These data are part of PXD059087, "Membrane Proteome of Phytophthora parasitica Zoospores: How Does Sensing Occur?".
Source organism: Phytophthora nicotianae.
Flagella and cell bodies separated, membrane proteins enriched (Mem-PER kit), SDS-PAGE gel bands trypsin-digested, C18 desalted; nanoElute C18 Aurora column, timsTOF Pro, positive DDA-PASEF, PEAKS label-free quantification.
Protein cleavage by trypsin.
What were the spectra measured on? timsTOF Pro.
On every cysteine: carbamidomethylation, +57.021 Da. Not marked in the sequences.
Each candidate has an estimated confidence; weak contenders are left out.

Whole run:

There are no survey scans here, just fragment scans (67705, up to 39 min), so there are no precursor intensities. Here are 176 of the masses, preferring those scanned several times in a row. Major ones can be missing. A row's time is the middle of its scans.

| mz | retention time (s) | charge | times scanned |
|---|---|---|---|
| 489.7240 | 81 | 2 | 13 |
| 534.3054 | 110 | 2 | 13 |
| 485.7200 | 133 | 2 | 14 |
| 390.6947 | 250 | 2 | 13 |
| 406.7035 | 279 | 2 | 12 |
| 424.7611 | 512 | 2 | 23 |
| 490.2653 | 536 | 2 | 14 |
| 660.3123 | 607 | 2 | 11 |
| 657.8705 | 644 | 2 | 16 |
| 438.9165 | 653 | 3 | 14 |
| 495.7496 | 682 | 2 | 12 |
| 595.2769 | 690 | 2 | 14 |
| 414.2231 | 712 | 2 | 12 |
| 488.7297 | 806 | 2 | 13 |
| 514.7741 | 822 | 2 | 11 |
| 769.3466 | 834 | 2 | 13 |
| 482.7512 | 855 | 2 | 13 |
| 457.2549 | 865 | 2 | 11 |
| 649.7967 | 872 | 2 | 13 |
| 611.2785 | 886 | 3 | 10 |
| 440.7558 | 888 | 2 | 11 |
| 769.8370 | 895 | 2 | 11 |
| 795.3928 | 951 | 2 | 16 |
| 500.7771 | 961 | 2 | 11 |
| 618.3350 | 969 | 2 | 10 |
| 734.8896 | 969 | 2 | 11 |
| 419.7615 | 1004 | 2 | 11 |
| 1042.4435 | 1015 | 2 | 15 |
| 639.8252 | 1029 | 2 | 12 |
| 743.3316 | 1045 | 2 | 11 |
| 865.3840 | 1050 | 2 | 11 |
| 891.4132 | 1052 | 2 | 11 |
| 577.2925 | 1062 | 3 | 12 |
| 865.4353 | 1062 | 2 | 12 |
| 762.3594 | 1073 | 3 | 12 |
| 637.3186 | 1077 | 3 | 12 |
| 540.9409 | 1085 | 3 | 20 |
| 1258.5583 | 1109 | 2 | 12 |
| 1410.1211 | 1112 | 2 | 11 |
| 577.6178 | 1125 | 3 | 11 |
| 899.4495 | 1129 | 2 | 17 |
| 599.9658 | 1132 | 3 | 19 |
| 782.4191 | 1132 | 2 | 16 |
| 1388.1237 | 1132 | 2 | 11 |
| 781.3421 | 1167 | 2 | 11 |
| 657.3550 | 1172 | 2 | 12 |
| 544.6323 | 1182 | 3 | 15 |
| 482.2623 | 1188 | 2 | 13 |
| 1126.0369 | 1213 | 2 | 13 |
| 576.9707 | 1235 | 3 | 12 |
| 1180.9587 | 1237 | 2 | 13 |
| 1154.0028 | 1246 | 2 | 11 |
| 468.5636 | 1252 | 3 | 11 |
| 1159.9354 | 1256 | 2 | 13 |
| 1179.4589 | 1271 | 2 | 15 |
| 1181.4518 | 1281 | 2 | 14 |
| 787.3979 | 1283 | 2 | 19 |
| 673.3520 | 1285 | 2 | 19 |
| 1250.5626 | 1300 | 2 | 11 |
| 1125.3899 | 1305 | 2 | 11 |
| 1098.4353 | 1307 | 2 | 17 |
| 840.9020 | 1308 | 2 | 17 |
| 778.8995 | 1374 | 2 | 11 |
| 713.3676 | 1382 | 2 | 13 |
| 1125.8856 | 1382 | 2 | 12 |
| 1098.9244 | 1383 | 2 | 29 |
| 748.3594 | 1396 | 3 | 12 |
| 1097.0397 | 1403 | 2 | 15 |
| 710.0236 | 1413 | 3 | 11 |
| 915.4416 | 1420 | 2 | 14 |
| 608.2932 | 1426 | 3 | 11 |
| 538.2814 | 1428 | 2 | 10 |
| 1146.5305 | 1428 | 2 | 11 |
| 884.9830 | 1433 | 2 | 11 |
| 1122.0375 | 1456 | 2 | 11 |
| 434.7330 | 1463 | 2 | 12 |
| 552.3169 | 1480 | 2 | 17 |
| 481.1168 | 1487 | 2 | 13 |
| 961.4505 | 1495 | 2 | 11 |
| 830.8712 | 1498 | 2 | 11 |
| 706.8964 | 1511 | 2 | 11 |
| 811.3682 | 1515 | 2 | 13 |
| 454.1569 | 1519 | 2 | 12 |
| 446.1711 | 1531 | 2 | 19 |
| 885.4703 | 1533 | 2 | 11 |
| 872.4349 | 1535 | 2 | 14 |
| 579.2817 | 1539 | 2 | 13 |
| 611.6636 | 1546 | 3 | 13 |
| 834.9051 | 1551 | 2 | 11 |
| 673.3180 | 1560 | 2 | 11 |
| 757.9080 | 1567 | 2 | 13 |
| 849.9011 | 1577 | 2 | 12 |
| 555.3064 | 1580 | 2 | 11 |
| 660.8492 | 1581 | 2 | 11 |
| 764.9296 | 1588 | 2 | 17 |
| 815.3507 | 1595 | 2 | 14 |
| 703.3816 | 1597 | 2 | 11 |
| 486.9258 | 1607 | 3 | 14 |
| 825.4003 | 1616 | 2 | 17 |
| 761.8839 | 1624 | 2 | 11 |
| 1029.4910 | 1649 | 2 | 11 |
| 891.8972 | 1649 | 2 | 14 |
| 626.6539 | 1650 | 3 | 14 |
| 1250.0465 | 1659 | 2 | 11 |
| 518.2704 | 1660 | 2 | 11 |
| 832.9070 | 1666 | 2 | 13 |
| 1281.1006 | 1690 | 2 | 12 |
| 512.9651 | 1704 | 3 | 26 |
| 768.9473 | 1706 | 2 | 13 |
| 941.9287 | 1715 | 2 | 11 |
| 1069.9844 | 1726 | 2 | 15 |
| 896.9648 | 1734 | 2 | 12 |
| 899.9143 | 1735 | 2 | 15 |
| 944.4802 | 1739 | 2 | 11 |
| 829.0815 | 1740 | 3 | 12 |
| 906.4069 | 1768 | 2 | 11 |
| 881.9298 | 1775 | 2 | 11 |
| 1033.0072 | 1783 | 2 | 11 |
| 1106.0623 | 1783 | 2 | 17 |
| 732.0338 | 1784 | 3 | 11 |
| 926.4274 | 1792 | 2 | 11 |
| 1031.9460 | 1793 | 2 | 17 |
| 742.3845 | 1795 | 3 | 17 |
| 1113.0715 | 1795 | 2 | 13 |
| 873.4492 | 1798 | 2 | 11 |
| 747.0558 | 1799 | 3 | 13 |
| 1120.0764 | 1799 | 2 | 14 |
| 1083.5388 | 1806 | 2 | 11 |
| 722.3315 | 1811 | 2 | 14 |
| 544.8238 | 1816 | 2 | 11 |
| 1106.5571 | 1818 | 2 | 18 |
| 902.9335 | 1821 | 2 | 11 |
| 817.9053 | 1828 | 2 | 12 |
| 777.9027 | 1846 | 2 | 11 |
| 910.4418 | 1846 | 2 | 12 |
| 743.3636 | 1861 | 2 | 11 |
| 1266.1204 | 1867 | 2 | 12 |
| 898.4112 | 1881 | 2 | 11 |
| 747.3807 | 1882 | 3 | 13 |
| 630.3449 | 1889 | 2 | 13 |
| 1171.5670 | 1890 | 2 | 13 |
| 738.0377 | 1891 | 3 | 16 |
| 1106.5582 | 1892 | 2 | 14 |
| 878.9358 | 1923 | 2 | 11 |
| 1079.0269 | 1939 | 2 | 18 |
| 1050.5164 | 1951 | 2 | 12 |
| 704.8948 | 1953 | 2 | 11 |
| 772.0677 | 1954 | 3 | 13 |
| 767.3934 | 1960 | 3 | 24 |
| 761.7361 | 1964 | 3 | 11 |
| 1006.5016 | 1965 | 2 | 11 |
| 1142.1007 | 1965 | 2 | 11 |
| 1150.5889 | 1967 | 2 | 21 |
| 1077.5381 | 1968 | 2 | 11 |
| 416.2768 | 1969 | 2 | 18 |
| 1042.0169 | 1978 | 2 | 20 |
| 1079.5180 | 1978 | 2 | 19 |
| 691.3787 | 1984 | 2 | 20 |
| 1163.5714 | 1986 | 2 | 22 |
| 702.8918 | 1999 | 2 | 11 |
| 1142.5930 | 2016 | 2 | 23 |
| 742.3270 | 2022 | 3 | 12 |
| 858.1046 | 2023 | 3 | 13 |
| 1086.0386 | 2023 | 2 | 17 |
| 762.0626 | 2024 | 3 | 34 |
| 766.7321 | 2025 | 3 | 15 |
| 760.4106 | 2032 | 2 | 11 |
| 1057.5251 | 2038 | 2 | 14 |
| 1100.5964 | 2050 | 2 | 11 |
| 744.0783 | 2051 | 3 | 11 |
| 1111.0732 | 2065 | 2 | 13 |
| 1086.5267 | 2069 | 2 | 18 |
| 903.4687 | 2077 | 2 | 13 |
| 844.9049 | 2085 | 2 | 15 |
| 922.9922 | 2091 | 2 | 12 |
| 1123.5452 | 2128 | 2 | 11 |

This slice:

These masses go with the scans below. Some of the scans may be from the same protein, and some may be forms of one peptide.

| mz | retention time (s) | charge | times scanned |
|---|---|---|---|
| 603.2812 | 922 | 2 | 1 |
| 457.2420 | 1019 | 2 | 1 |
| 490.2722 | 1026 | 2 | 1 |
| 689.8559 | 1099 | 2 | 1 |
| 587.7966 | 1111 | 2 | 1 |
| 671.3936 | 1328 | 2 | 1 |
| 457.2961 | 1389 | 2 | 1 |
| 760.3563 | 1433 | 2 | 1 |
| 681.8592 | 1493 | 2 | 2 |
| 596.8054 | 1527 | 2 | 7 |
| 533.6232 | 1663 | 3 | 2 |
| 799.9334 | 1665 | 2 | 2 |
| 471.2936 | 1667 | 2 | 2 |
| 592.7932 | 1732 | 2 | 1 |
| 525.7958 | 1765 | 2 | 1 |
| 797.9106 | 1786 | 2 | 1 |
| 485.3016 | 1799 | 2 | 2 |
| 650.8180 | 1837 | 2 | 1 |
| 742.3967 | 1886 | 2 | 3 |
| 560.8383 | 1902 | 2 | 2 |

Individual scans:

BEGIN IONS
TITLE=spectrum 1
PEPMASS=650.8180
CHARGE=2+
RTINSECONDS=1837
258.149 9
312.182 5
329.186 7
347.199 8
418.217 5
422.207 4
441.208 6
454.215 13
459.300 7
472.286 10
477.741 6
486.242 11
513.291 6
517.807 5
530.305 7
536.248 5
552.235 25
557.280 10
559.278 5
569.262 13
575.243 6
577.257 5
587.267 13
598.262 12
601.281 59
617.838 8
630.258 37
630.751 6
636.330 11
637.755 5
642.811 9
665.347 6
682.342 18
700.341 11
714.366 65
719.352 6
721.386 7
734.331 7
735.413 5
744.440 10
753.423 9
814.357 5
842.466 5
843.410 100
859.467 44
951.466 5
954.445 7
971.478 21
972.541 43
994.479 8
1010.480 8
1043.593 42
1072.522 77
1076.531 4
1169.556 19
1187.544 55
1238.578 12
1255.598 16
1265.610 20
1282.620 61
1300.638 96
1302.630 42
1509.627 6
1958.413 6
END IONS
Best match: LDTQEIFFCK
Probability correct: 99%
Marked peaks: 843.410 -> y6 | 1072.522 -> y8 | 714.366 -> y5 | 601.281 -> y4 | 1187.544 -> y9 | 971.478 -> y7 | 682.342 -> b6-H2O | 454.215 -> y3 | 587.267 -> b5 | 569.262 -> b5-H2O | 700.341 -> b6 | 486.242 -> y7++ | 994.479 -> b8 | 954.445 -> y7-NH3 | 559.278 -> a5 | 422.207 -> y6++

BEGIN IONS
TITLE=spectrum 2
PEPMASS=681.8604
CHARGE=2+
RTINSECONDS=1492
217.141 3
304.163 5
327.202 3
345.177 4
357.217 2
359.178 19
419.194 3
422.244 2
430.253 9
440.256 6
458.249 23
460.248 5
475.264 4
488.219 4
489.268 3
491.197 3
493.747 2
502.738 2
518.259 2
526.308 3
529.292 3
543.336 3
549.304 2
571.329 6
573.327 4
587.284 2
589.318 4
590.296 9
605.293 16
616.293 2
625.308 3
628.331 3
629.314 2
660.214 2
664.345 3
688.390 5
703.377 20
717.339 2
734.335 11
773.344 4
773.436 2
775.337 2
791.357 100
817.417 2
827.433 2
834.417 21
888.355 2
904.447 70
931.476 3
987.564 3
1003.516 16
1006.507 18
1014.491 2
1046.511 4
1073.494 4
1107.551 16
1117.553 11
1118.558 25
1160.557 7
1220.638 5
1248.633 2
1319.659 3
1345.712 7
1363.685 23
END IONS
Best match: AALTTAMIDSNVR
Probability correct: 99%
Marked peaks: 834.417 -> y7 | 703.377 -> y6 | 1006.507 -> y9 | 1107.551 -> y10 | 590.296 -> y5 | 440.256 -> b5-H2O | 1220.638 -> y11 | 475.264 -> y4 | 529.292 -> b6 | 773.436 -> b8 | 357.217 -> b4
Probably mixed in: IMNVIGESVDER (2+, m/z 681.34): 304.163 -> y2 | 359.178 -> b3 | 419.194 -> y3 | 458.249 -> b4 | 518.259 -> y4 | 571.329 -> b5 | 605.293 -> y5 | 734.335 -> y6 | 791.357 -> y7 | 904.447 -> y8 | 1003.516 -> y9 | 1117.553 -> y10

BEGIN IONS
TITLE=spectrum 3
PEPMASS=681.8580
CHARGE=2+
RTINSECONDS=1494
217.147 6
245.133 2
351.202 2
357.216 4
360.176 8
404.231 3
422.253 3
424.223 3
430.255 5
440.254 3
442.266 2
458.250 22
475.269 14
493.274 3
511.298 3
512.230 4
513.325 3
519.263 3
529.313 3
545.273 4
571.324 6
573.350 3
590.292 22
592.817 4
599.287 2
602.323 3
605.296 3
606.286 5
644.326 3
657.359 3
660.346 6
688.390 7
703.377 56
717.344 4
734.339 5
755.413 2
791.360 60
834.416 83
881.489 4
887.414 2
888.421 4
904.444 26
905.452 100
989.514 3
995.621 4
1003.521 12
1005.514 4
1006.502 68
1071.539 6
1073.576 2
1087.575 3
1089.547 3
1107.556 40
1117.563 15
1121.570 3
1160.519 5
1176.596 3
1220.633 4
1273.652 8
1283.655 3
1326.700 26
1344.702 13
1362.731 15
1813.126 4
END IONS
Same precursor as scan 2 and at about the same time. Shared peaks include scan 2's b4, y4, y5, y6, y7, y9, y10 and y11.
Best match: AALTTAMIDSNVR
Probability correct: 99%
Marked peaks: 905.452 -> y8 | 834.416 -> y7 | 1006.502 -> y9 | 703.377 -> y6 | 1107.556 -> y10 | 590.292 -> y5 | 475.269 -> y4 | 1273.652 -> y12-H2O | 660.346 -> b7 | 888.421 -> y8-NH3 | 545.273 -> y10-H2O++ | 1220.633 -> y11 | 357.216 -> b4 | 1089.547 -> y10-H2O | 440.254 -> b5-H2O | 755.413 -> b8-H2O
Probably mixed in: IMNVIGESVDER (2+, m/z 681.34): 245.133 -> b2 | 605.296 -> y5 | 734.339 -> y6 | 791.360 -> y7 | 904.444 -> y8

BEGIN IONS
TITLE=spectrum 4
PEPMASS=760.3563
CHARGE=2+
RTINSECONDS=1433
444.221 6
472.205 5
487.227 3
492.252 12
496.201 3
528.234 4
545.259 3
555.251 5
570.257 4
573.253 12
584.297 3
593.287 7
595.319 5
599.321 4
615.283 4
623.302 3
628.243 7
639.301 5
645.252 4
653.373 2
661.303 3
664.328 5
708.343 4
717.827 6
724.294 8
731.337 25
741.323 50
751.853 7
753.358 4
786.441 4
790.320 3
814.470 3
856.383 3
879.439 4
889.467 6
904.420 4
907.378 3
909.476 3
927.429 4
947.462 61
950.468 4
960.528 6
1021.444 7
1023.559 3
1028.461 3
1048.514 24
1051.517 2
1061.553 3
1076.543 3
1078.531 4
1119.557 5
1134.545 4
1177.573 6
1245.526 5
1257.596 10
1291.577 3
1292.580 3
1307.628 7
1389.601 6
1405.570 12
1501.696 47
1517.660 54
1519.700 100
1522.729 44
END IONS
Best match: GGLDETWPATDTTR
Probability correct: 90%
Marked peaks: 1519.700 -> parent | 947.462 -> y8 | 741.323 -> b7-H2O | 1048.514 -> y9 | 573.253 -> b6 | 593.287 -> y5 | 751.853 -> parent-NH3++ | 555.251 -> b6-H2O | 664.328 -> y6 | 472.205 -> b5 | 927.429 -> b9 | 1292.580 -> y11 | 1028.461 -> b10 | 545.259 -> a6 | 856.383 -> b8

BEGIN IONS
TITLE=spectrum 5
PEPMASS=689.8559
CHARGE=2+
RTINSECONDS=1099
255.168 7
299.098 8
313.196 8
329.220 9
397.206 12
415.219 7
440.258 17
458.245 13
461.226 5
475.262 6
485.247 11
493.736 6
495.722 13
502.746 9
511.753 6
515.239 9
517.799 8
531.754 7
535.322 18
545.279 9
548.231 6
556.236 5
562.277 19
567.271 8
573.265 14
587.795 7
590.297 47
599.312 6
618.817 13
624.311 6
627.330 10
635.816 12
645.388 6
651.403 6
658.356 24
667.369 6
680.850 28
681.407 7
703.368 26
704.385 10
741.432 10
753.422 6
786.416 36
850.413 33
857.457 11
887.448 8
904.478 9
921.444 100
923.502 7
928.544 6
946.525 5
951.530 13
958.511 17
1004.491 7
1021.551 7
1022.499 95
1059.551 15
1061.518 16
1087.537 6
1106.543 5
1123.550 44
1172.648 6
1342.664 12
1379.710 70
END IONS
Compared with scan 2, the neutral mass is about 15.99 Da heavier. The peaks in common include that scan's y4, y5 and y6. Moved by the same mass: scan 2's y7 to 850.413, y9 to 1022.499, y10 to 1123.550.
Best match: AALTTAM(ox)IDSNVR
Probability correct: 99%
Marked peaks: 921.444 -> y8 | 1022.499 -> y9 | 590.297 -> y5 | 1123.550 -> y10 | 786.416 -> y7-CH4SO | 850.413 -> y7 | 680.850 -> parent-H2O++ | 703.368 -> y6 | 562.277 -> y10++ | 440.258 -> b5-H2O | 1059.551 -> y10-CH4SO | 573.265 -> y5-NH3 | 618.817 -> y11++ | 857.457 -> y8-CH4SO | 502.746 -> y9-H2O++ | 1004.491 -> y9-H2O | 511.753 -> y9++ | 475.262 -> y4 | 461.226 -> y8++

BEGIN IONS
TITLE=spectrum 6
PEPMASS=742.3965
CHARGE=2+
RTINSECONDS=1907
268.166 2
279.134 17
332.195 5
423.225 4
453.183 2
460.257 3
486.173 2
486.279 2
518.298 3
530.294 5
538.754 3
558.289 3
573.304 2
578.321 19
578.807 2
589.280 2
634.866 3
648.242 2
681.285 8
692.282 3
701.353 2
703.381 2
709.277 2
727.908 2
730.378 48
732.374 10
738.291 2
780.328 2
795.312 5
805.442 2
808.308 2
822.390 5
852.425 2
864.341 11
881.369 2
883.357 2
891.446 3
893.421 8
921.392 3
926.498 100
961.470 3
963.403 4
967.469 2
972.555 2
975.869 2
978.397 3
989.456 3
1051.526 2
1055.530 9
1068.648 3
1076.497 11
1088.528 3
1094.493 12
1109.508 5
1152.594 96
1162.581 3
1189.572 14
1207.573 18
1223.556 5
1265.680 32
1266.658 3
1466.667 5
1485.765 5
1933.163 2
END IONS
Best match: AFLPEPVPDETLR
Probability correct: 99%
Marked peaks: 926.498 -> y8 | 1152.594 -> y10 | 730.378 -> y6 | 1265.680 -> y11 | 1055.530 -> y9 | 332.195 -> b3 | 423.225 -> int(PEPV) | 558.289 -> b5 | 518.298 -> y4

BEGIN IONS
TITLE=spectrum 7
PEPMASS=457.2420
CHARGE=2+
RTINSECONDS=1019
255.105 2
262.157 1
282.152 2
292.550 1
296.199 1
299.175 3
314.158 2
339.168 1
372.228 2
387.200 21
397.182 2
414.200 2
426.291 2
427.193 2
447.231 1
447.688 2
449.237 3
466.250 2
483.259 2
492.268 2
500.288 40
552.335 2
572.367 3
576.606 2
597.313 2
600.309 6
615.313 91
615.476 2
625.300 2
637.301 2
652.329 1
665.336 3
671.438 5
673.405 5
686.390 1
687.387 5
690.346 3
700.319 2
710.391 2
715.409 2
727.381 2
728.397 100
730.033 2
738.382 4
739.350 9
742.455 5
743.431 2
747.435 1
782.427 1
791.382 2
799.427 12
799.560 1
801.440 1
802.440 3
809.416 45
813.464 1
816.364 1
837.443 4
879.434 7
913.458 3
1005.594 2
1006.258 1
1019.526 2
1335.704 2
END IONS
Best match: NALDIPDR
Probability correct: 99%
Marked peaks: 728.397 -> y6 | 615.313 -> y5 | 500.288 -> y4 | 387.200 -> y3 | 799.427 -> y7 | 739.350 -> b7 | 299.175 -> b3 | 710.391 -> y6-H2O | 414.200 -> b4 | 483.259 -> y4-NH3

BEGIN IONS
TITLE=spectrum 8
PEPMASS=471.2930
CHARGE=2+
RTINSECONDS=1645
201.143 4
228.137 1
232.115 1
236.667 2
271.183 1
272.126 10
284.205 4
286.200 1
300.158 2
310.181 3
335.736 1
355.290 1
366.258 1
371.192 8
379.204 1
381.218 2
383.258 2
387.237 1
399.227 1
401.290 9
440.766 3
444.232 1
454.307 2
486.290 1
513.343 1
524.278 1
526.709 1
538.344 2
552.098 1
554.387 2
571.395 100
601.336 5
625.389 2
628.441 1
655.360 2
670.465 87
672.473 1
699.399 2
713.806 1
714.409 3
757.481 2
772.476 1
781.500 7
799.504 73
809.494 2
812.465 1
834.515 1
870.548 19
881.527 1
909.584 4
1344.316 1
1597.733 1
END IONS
Best match: AAEVVALLR
Probability correct: 99%
Marked peaks: 571.395 -> y5 | 670.465 -> y6 | 799.504 -> y7 | 870.548 -> y8 | 272.126 -> b3 | 401.290 -> y3 | 371.192 -> b4 | 781.500 -> y7-H2O | 300.158 -> int(AEV) | 236.667 -> y4++ | 335.736 -> y6++ | 286.200 -> y5++ | 399.227 -> int(AEVV)

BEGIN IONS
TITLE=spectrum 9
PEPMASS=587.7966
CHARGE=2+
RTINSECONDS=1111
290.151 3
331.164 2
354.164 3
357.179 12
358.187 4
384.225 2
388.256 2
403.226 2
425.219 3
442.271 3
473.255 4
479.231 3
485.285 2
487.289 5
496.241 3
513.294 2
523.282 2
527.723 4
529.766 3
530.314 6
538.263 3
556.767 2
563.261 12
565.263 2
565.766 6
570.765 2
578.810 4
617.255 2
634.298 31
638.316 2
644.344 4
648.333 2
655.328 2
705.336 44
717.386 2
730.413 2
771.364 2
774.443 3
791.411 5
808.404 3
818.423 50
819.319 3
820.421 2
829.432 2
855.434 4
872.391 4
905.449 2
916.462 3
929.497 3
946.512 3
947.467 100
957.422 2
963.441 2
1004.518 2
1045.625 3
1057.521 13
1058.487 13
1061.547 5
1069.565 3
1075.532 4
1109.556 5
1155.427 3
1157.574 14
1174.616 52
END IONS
Best match: VQELAACLDR
Probability correct: 99%
Marked peaks: 947.467 -> y8 | 818.423 -> y7 | 705.336 -> y6 | 634.298 -> y5 | 1057.521 -> y9-H2O | 1058.487 -> y9-NH3 | 563.261 -> y4 | 357.179 -> b3 | 1075.532 -> y9 | 538.263 -> y9++ | 290.151 -> y2 | 403.226 -> y3 | 523.282 -> b5-H2O

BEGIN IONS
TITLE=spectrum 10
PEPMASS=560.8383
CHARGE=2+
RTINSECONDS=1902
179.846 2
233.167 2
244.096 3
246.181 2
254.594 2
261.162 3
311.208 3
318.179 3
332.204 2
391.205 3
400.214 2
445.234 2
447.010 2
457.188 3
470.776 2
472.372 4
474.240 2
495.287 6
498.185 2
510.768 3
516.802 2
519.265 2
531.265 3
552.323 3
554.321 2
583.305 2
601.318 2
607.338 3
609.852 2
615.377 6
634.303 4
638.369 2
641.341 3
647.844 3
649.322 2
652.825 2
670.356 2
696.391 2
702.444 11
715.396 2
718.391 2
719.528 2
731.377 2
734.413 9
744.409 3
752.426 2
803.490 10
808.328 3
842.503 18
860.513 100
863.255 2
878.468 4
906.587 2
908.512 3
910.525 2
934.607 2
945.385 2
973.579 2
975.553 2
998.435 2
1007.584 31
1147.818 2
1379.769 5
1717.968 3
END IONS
Best match: LFGTETLLVK
Probability correct: 99%
Marked peaks: 860.513 -> y8 | 1007.584 -> y9 | 842.503 -> y8-H2O | 702.444 -> y6 | 803.490 -> y7 | 495.287 -> y9-H2O++ | 318.179 -> b3 | 552.323 -> parent-NH3++ | 261.162 -> b2 | 445.234 -> int(TETL) | 246.181 -> y2 | 233.167 -> a2 | 649.322 -> b6

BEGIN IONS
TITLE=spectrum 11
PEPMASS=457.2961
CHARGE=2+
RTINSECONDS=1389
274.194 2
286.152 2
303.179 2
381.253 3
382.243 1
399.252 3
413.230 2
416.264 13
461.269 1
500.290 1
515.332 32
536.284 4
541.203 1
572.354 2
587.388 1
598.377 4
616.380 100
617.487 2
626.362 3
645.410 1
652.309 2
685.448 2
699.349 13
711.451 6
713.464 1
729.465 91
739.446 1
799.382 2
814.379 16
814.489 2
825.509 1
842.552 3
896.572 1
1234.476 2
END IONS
Best match: ALITVIQR
Probability correct: 98%
Marked peaks: 616.380 -> y5 | 729.465 -> y6 | 515.332 -> y4 | 416.264 -> y3 | 711.451 -> y6-H2O | 842.552 -> y7 | 381.253 -> b4-H2O | 286.152 -> y2-NH3 | 303.179 -> y2

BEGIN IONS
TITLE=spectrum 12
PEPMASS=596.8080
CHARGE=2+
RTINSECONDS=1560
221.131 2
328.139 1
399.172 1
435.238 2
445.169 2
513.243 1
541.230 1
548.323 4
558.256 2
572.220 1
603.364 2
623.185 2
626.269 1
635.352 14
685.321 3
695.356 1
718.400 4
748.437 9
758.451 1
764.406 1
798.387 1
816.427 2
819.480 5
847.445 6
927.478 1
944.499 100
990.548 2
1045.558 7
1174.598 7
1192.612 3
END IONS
Best match: DSGNALSLPYR
Probability correct: 99%
Marked peaks: 635.352 -> y5 | 748.437 -> y6 | 819.480 -> y7 | 548.323 -> y4 | 1192.612 -> parent | 990.548 -> y9 | 435.238 -> y3 | 558.256 -> b6 | 445.169 -> b5 | 541.230 -> b6-NH3

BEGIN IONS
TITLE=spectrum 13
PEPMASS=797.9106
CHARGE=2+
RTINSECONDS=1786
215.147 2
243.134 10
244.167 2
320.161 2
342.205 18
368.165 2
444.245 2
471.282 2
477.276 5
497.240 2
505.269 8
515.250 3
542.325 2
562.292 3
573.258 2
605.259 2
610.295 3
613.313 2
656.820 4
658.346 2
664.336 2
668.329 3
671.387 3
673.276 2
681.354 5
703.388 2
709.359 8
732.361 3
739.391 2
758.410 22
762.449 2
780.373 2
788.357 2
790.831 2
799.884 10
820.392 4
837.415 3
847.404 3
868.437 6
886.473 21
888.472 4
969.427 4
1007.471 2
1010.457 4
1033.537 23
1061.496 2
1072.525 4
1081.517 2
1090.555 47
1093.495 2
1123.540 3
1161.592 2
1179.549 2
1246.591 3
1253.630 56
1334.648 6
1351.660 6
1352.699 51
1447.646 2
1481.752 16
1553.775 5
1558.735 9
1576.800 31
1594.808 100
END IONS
Best match: IEVYGFQSEANLPK
Probability correct: 99%
Marked peaks: 1253.630 -> y11 | 1352.699 -> y12 | 1090.555 -> y10 | 1033.537 -> y9 | 758.410 -> y7 | 886.473 -> y8 | 342.205 -> b3 | 1481.752 -> y13 | 243.134 -> b2 | 709.359 -> b6 | 505.269 -> b4 | 1351.660 -> b12 | 1334.648 -> b12-NH3 | 477.276 -> a4 | 820.392 -> b7-NH3 | 732.361 -> y13-H2O++ | 837.415 -> b7 | 668.329 -> y12-NH3++ | 671.387 -> y6 | 562.292 -> b5 | 542.325 -> y5 | 244.167 -> y2 | 320.161 -> int(VYG) | 368.165 -> int(YGF)

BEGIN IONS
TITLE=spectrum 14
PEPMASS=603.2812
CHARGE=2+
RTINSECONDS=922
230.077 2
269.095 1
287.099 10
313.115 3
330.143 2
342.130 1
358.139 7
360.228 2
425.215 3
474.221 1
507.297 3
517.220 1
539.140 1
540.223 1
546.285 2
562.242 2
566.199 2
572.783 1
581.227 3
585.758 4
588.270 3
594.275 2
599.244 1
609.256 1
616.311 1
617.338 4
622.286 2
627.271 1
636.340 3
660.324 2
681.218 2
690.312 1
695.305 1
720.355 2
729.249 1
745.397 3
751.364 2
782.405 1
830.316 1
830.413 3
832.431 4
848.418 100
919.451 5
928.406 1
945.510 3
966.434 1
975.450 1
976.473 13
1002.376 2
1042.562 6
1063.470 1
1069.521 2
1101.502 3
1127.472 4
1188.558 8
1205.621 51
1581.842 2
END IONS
Best match: DNGAPDEFVNK
Probability correct: 99%
Marked peaks: 848.418 -> y7 | 976.473 -> y9 | 287.099 -> b3 | 358.139 -> b4 | 919.451 -> y8 | 588.270 -> int(PDEFV) | 636.340 -> y5 | 830.413 -> y7-H2O | 507.297 -> y4 | 594.275 -> parent-H2O++ | 360.228 -> y3 | 230.077 -> b2 | 751.364 -> y6 | 330.143 -> a4 | 342.130 -> int(PDE)
Probably mixed in: YPLSQAAAAASR (2+, m/z 603.32): 617.338 -> y7 | 745.397 -> y8 | 832.431 -> y9 | 945.510 -> y10 | 1042.562 -> y11

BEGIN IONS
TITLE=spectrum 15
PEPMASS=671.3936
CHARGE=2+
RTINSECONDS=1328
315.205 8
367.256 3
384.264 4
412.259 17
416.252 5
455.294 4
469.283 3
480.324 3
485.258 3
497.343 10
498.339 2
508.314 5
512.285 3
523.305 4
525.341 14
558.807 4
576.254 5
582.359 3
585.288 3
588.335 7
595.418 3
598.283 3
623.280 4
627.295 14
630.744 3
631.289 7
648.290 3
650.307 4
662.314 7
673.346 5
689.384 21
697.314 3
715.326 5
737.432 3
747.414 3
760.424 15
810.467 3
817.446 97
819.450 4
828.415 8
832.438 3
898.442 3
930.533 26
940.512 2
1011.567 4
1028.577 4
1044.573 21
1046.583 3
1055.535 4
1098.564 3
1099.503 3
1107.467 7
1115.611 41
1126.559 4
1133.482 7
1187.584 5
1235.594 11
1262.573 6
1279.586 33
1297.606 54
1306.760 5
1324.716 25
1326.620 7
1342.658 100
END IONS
Best match: LLANLGATTATPAK
Probability correct: 99%
Marked peaks: 817.446 -> y9 | 1115.611 -> y12 | 930.533 -> y10 | 689.384 -> y7 | 1044.573 -> y11 | 412.259 -> b4 | 760.424 -> y8 | 525.341 -> b5 | 497.343 -> a5 | 315.205 -> y3 | 588.335 -> y6 | 416.252 -> y4 | 508.314 -> b5-NH3 | 384.264 -> a4 | 737.432 -> b8-NH3 | 582.359 -> b6 | 469.283 -> y5-H2O

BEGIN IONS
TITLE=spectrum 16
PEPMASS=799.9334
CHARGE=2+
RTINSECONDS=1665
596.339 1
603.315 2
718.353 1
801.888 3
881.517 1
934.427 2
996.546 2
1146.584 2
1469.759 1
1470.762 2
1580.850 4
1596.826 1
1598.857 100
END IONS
Best match: KPQVLVTDDWELR
Probability correct: 90%
Marked peaks: 1598.857 -> parent | 1470.762 -> y12 | 934.427 -> y7 | 996.546 -> b9 | 1146.584 -> y9 | 881.517 -> b8 | 718.353 -> y5

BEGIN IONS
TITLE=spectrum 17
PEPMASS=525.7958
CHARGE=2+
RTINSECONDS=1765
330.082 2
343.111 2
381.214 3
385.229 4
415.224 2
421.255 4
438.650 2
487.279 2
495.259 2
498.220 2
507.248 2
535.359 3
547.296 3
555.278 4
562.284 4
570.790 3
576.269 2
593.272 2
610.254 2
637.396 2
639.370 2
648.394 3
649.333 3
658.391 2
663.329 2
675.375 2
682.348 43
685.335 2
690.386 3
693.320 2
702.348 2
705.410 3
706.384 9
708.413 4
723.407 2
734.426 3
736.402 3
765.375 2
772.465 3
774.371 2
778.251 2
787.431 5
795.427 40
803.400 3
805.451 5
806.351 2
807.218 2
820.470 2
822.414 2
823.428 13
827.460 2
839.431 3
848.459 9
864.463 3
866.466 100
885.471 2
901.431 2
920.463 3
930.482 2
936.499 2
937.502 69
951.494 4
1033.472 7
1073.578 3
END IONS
Best match: IAALSDVFSK
Probability correct: 99%
Marked peaks: 866.466 -> y8 | 937.502 -> y9 | 682.348 -> y6 | 795.427 -> y7 | 848.459 -> y8-H2O | 381.214 -> y3

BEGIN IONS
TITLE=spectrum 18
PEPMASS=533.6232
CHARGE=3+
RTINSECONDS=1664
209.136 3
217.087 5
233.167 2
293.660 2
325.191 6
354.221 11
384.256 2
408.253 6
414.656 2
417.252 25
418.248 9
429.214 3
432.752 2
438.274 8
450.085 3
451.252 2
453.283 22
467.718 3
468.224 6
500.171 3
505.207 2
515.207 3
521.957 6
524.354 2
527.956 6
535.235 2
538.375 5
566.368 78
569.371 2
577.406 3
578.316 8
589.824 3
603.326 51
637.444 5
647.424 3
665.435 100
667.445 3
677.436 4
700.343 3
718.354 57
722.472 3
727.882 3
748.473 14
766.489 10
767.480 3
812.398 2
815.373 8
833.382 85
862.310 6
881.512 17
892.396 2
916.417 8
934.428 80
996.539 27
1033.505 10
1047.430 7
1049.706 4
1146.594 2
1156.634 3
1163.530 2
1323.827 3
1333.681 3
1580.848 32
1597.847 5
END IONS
The same neutral mass as scan 16, at another charge and at about the same time. Shared peaks include that scan's b8, b9, y5 and y7.
Best match: KPQVLVTDDWELR
Probability correct: 99%
Marked peaks: 665.435 -> b6 | 833.382 -> y6 | 934.428 -> y7 | 566.368 -> b5 | 718.354 -> y5 | 603.326 -> y4 | 996.539 -> b9 | 453.283 -> b4 | 881.512 -> b8 | 748.473 -> b7-H2O | 1033.505 -> y8 | 766.489 -> b7 | 916.417 -> y7-H2O | 438.274 -> int(PQVL) | 815.373 -> y6-H2O | 637.444 -> a6 | 538.375 -> a5 | 700.343 -> y5-H2O | 467.718 -> y7++ | 647.424 -> b6-H2O | 429.214 -> int(WEL)

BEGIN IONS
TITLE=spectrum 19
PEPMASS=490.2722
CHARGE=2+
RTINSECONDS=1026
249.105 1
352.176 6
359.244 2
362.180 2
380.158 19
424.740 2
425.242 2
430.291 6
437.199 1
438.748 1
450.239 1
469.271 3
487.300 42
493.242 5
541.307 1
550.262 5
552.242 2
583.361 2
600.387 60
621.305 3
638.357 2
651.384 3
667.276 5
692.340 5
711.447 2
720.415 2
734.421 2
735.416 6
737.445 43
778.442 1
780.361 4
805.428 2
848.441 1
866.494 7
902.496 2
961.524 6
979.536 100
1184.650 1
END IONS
Best match: (ac)-AEHLGAAIR
Probability correct: 99%
Marked peaks: 979.536 -> parent | 600.387 -> y6 | 737.445 -> y7 | 487.300 -> y5 | 380.158 -> b3 | 866.494 -> y8 | 493.242 -> b4 | 692.340 -> b7 | 550.262 -> b5 | 621.305 -> b6 | 425.242 -> y8-NH3++ | 720.415 -> y7-NH3 | 424.740 -> y8-H2O++ | 359.244 -> y3 | 583.361 -> y6-NH3 | 805.428 -> b8

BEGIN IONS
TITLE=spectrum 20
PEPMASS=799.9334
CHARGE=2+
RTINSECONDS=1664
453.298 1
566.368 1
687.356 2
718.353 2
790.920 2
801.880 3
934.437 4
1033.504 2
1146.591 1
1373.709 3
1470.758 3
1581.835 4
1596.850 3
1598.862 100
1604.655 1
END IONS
Same precursor as scan 16 and at about the same time. Recurring here: that scan's y5, y7, y9 and y12.
Best match: KPQVLVTDDWELR
Probability correct: 99%
Marked peaks: 1598.862 -> parent | 934.437 -> y7 | 1373.709 -> y11 | 1470.758 -> y12 | 790.920 -> parent-H2O++ | 1033.504 -> y8 | 687.356 -> y11++ | 718.353 -> y5 | 1146.591 -> y9 | 566.368 -> b5

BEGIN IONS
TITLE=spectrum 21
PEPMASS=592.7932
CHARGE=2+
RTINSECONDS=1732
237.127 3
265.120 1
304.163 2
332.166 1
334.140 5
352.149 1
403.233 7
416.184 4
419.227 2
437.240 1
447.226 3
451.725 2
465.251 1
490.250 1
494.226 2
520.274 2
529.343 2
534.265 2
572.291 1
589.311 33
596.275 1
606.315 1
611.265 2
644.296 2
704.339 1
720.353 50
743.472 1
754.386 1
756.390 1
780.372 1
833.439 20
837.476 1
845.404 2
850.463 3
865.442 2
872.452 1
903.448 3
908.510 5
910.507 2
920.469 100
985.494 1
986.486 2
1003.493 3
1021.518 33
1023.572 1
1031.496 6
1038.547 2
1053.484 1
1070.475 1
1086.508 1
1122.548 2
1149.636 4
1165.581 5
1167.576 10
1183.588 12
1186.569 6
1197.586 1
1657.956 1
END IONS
Best match: YTSLMWVER
Probability correct: 99%
Marked peaks: 920.469 -> y7 | 720.353 -> y5 | 589.311 -> y4 | 1021.518 -> y8 | 833.439 -> y6 | 403.233 -> y3 | 334.140 -> b3-H2O | 447.226 -> b4-H2O | 237.127 -> a2 | 903.448 -> y7-NH3 | 304.163 -> y2 | 265.120 -> b2 | 352.149 -> b3 | 572.291 -> y4-NH3 | 596.275 -> b5 | 332.166 -> int(SLM)

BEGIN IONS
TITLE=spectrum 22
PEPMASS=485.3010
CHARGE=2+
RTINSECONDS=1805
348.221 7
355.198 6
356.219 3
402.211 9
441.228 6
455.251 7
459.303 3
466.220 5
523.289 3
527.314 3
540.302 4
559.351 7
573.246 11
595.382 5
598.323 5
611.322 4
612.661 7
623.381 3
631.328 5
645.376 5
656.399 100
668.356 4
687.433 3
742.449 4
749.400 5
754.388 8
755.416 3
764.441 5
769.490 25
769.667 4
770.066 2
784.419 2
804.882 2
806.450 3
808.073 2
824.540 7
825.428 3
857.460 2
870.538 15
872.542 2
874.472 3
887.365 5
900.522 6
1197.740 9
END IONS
Best match: VTIPLDLAK
Probability correct: 90%
Marked peaks: 656.399 -> y6 | 769.490 -> y7 | 870.538 -> y8 | 559.351 -> y5

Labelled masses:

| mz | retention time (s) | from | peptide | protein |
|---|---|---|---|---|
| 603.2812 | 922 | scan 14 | DNGAPDEFVNK | Nitroreductase domain-containing protein (W2G7L3) |
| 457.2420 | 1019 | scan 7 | NALDIPDR | Nitroreductase domain-containing protein (W2G7L3) |
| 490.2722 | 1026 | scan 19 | (ac)-AEHLGAAIR | Nitroreductase domain-containing protein (W2G7L3) |
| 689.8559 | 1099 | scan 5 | AALTTAM(ox)IDSNVR | Nitroreductase domain-containing protein (W2G7L3) |
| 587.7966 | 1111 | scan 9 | VQELAACLDR | B30.2/SPRY domain-containing protein (W2KQK4) |
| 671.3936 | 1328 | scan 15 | LLANLGATTATPAK | B30.2/SPRY domain-containing protein (W2KQK4) |
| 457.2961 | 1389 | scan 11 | ALITVIQR | B30.2/SPRY domain-containing protein (W2KQK4) |
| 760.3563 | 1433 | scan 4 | GGLDETWPATDTTR | B30.2/SPRY domain-containing protein (W2KQK4) |
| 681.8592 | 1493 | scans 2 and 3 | AALTTAMIDSNVR | Nitroreductase domain-containing protein (W2G7L3) |
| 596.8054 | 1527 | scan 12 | DSGNALSLPYR | B30.2/SPRY domain-containing protein (W2KQK4) |
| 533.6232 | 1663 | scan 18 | KPQVLVTDDWELR | Glucosidase II subunit alpha (W2P0H8) |
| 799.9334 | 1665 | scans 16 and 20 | KPQVLVTDDWELR | Glucosidase II subunit alpha (W2P0H8) |
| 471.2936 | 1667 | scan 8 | AAEVVALLR | B30.2/SPRY domain-containing protein (W2KQK4) |
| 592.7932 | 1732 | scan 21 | YTSLMWVER | Glucosidase II subunit alpha (W2P0H8) |
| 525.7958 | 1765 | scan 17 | IAALSDVFSK | B30.2/SPRY domain-containing protein (W2KQK4) |
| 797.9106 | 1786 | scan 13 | IEVYGFQSEANLPK | Glucosidase II subunit alpha (W2P0H8) |
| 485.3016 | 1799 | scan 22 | VTIPLDLAK | B30.2/SPRY domain-containing protein (W2KQK4) |
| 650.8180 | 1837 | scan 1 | LDTQEIFFCK | B30.2/SPRY domain-containing protein (W2KQK4) |
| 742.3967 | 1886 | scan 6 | AFLPEPVPDETLR | Nitroreductase domain-containing protein (W2G7L3) |
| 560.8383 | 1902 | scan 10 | LFGTETLLVK | B30.2/SPRY domain-containing protein (W2KQK4) |

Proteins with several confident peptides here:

- Scans 1, 4, 8, 9, 10, 11, 12, 15, 17 and 22: 10 peptides of B30.2/SPRY domain-containing protein (L917_13431, W2KQK4). These scans cover residues 1785-1803, 1922-1935, 3052-3061, 3797-3805, 5336-5343, 5396-5416, 5585-5594 and 5624-5637 of its 6742 residues.
- Scans 2, 3, 5, 6, 7, 14 and 19: 5 peptides of Nitroreductase domain-containing protein (L915_15691, W2G7L3). These scans cover residues 18-26, 33-45, 75-87, 117-127 and 184-191 of its 238 residues.
- Scans 13, 16, 18, 20 and 21: 3 peptides of Glucosidase II subunit alpha (L914_03087, W2P0H8). These scans cover residues 955-977 and 1002-1014 of its 1022 residues.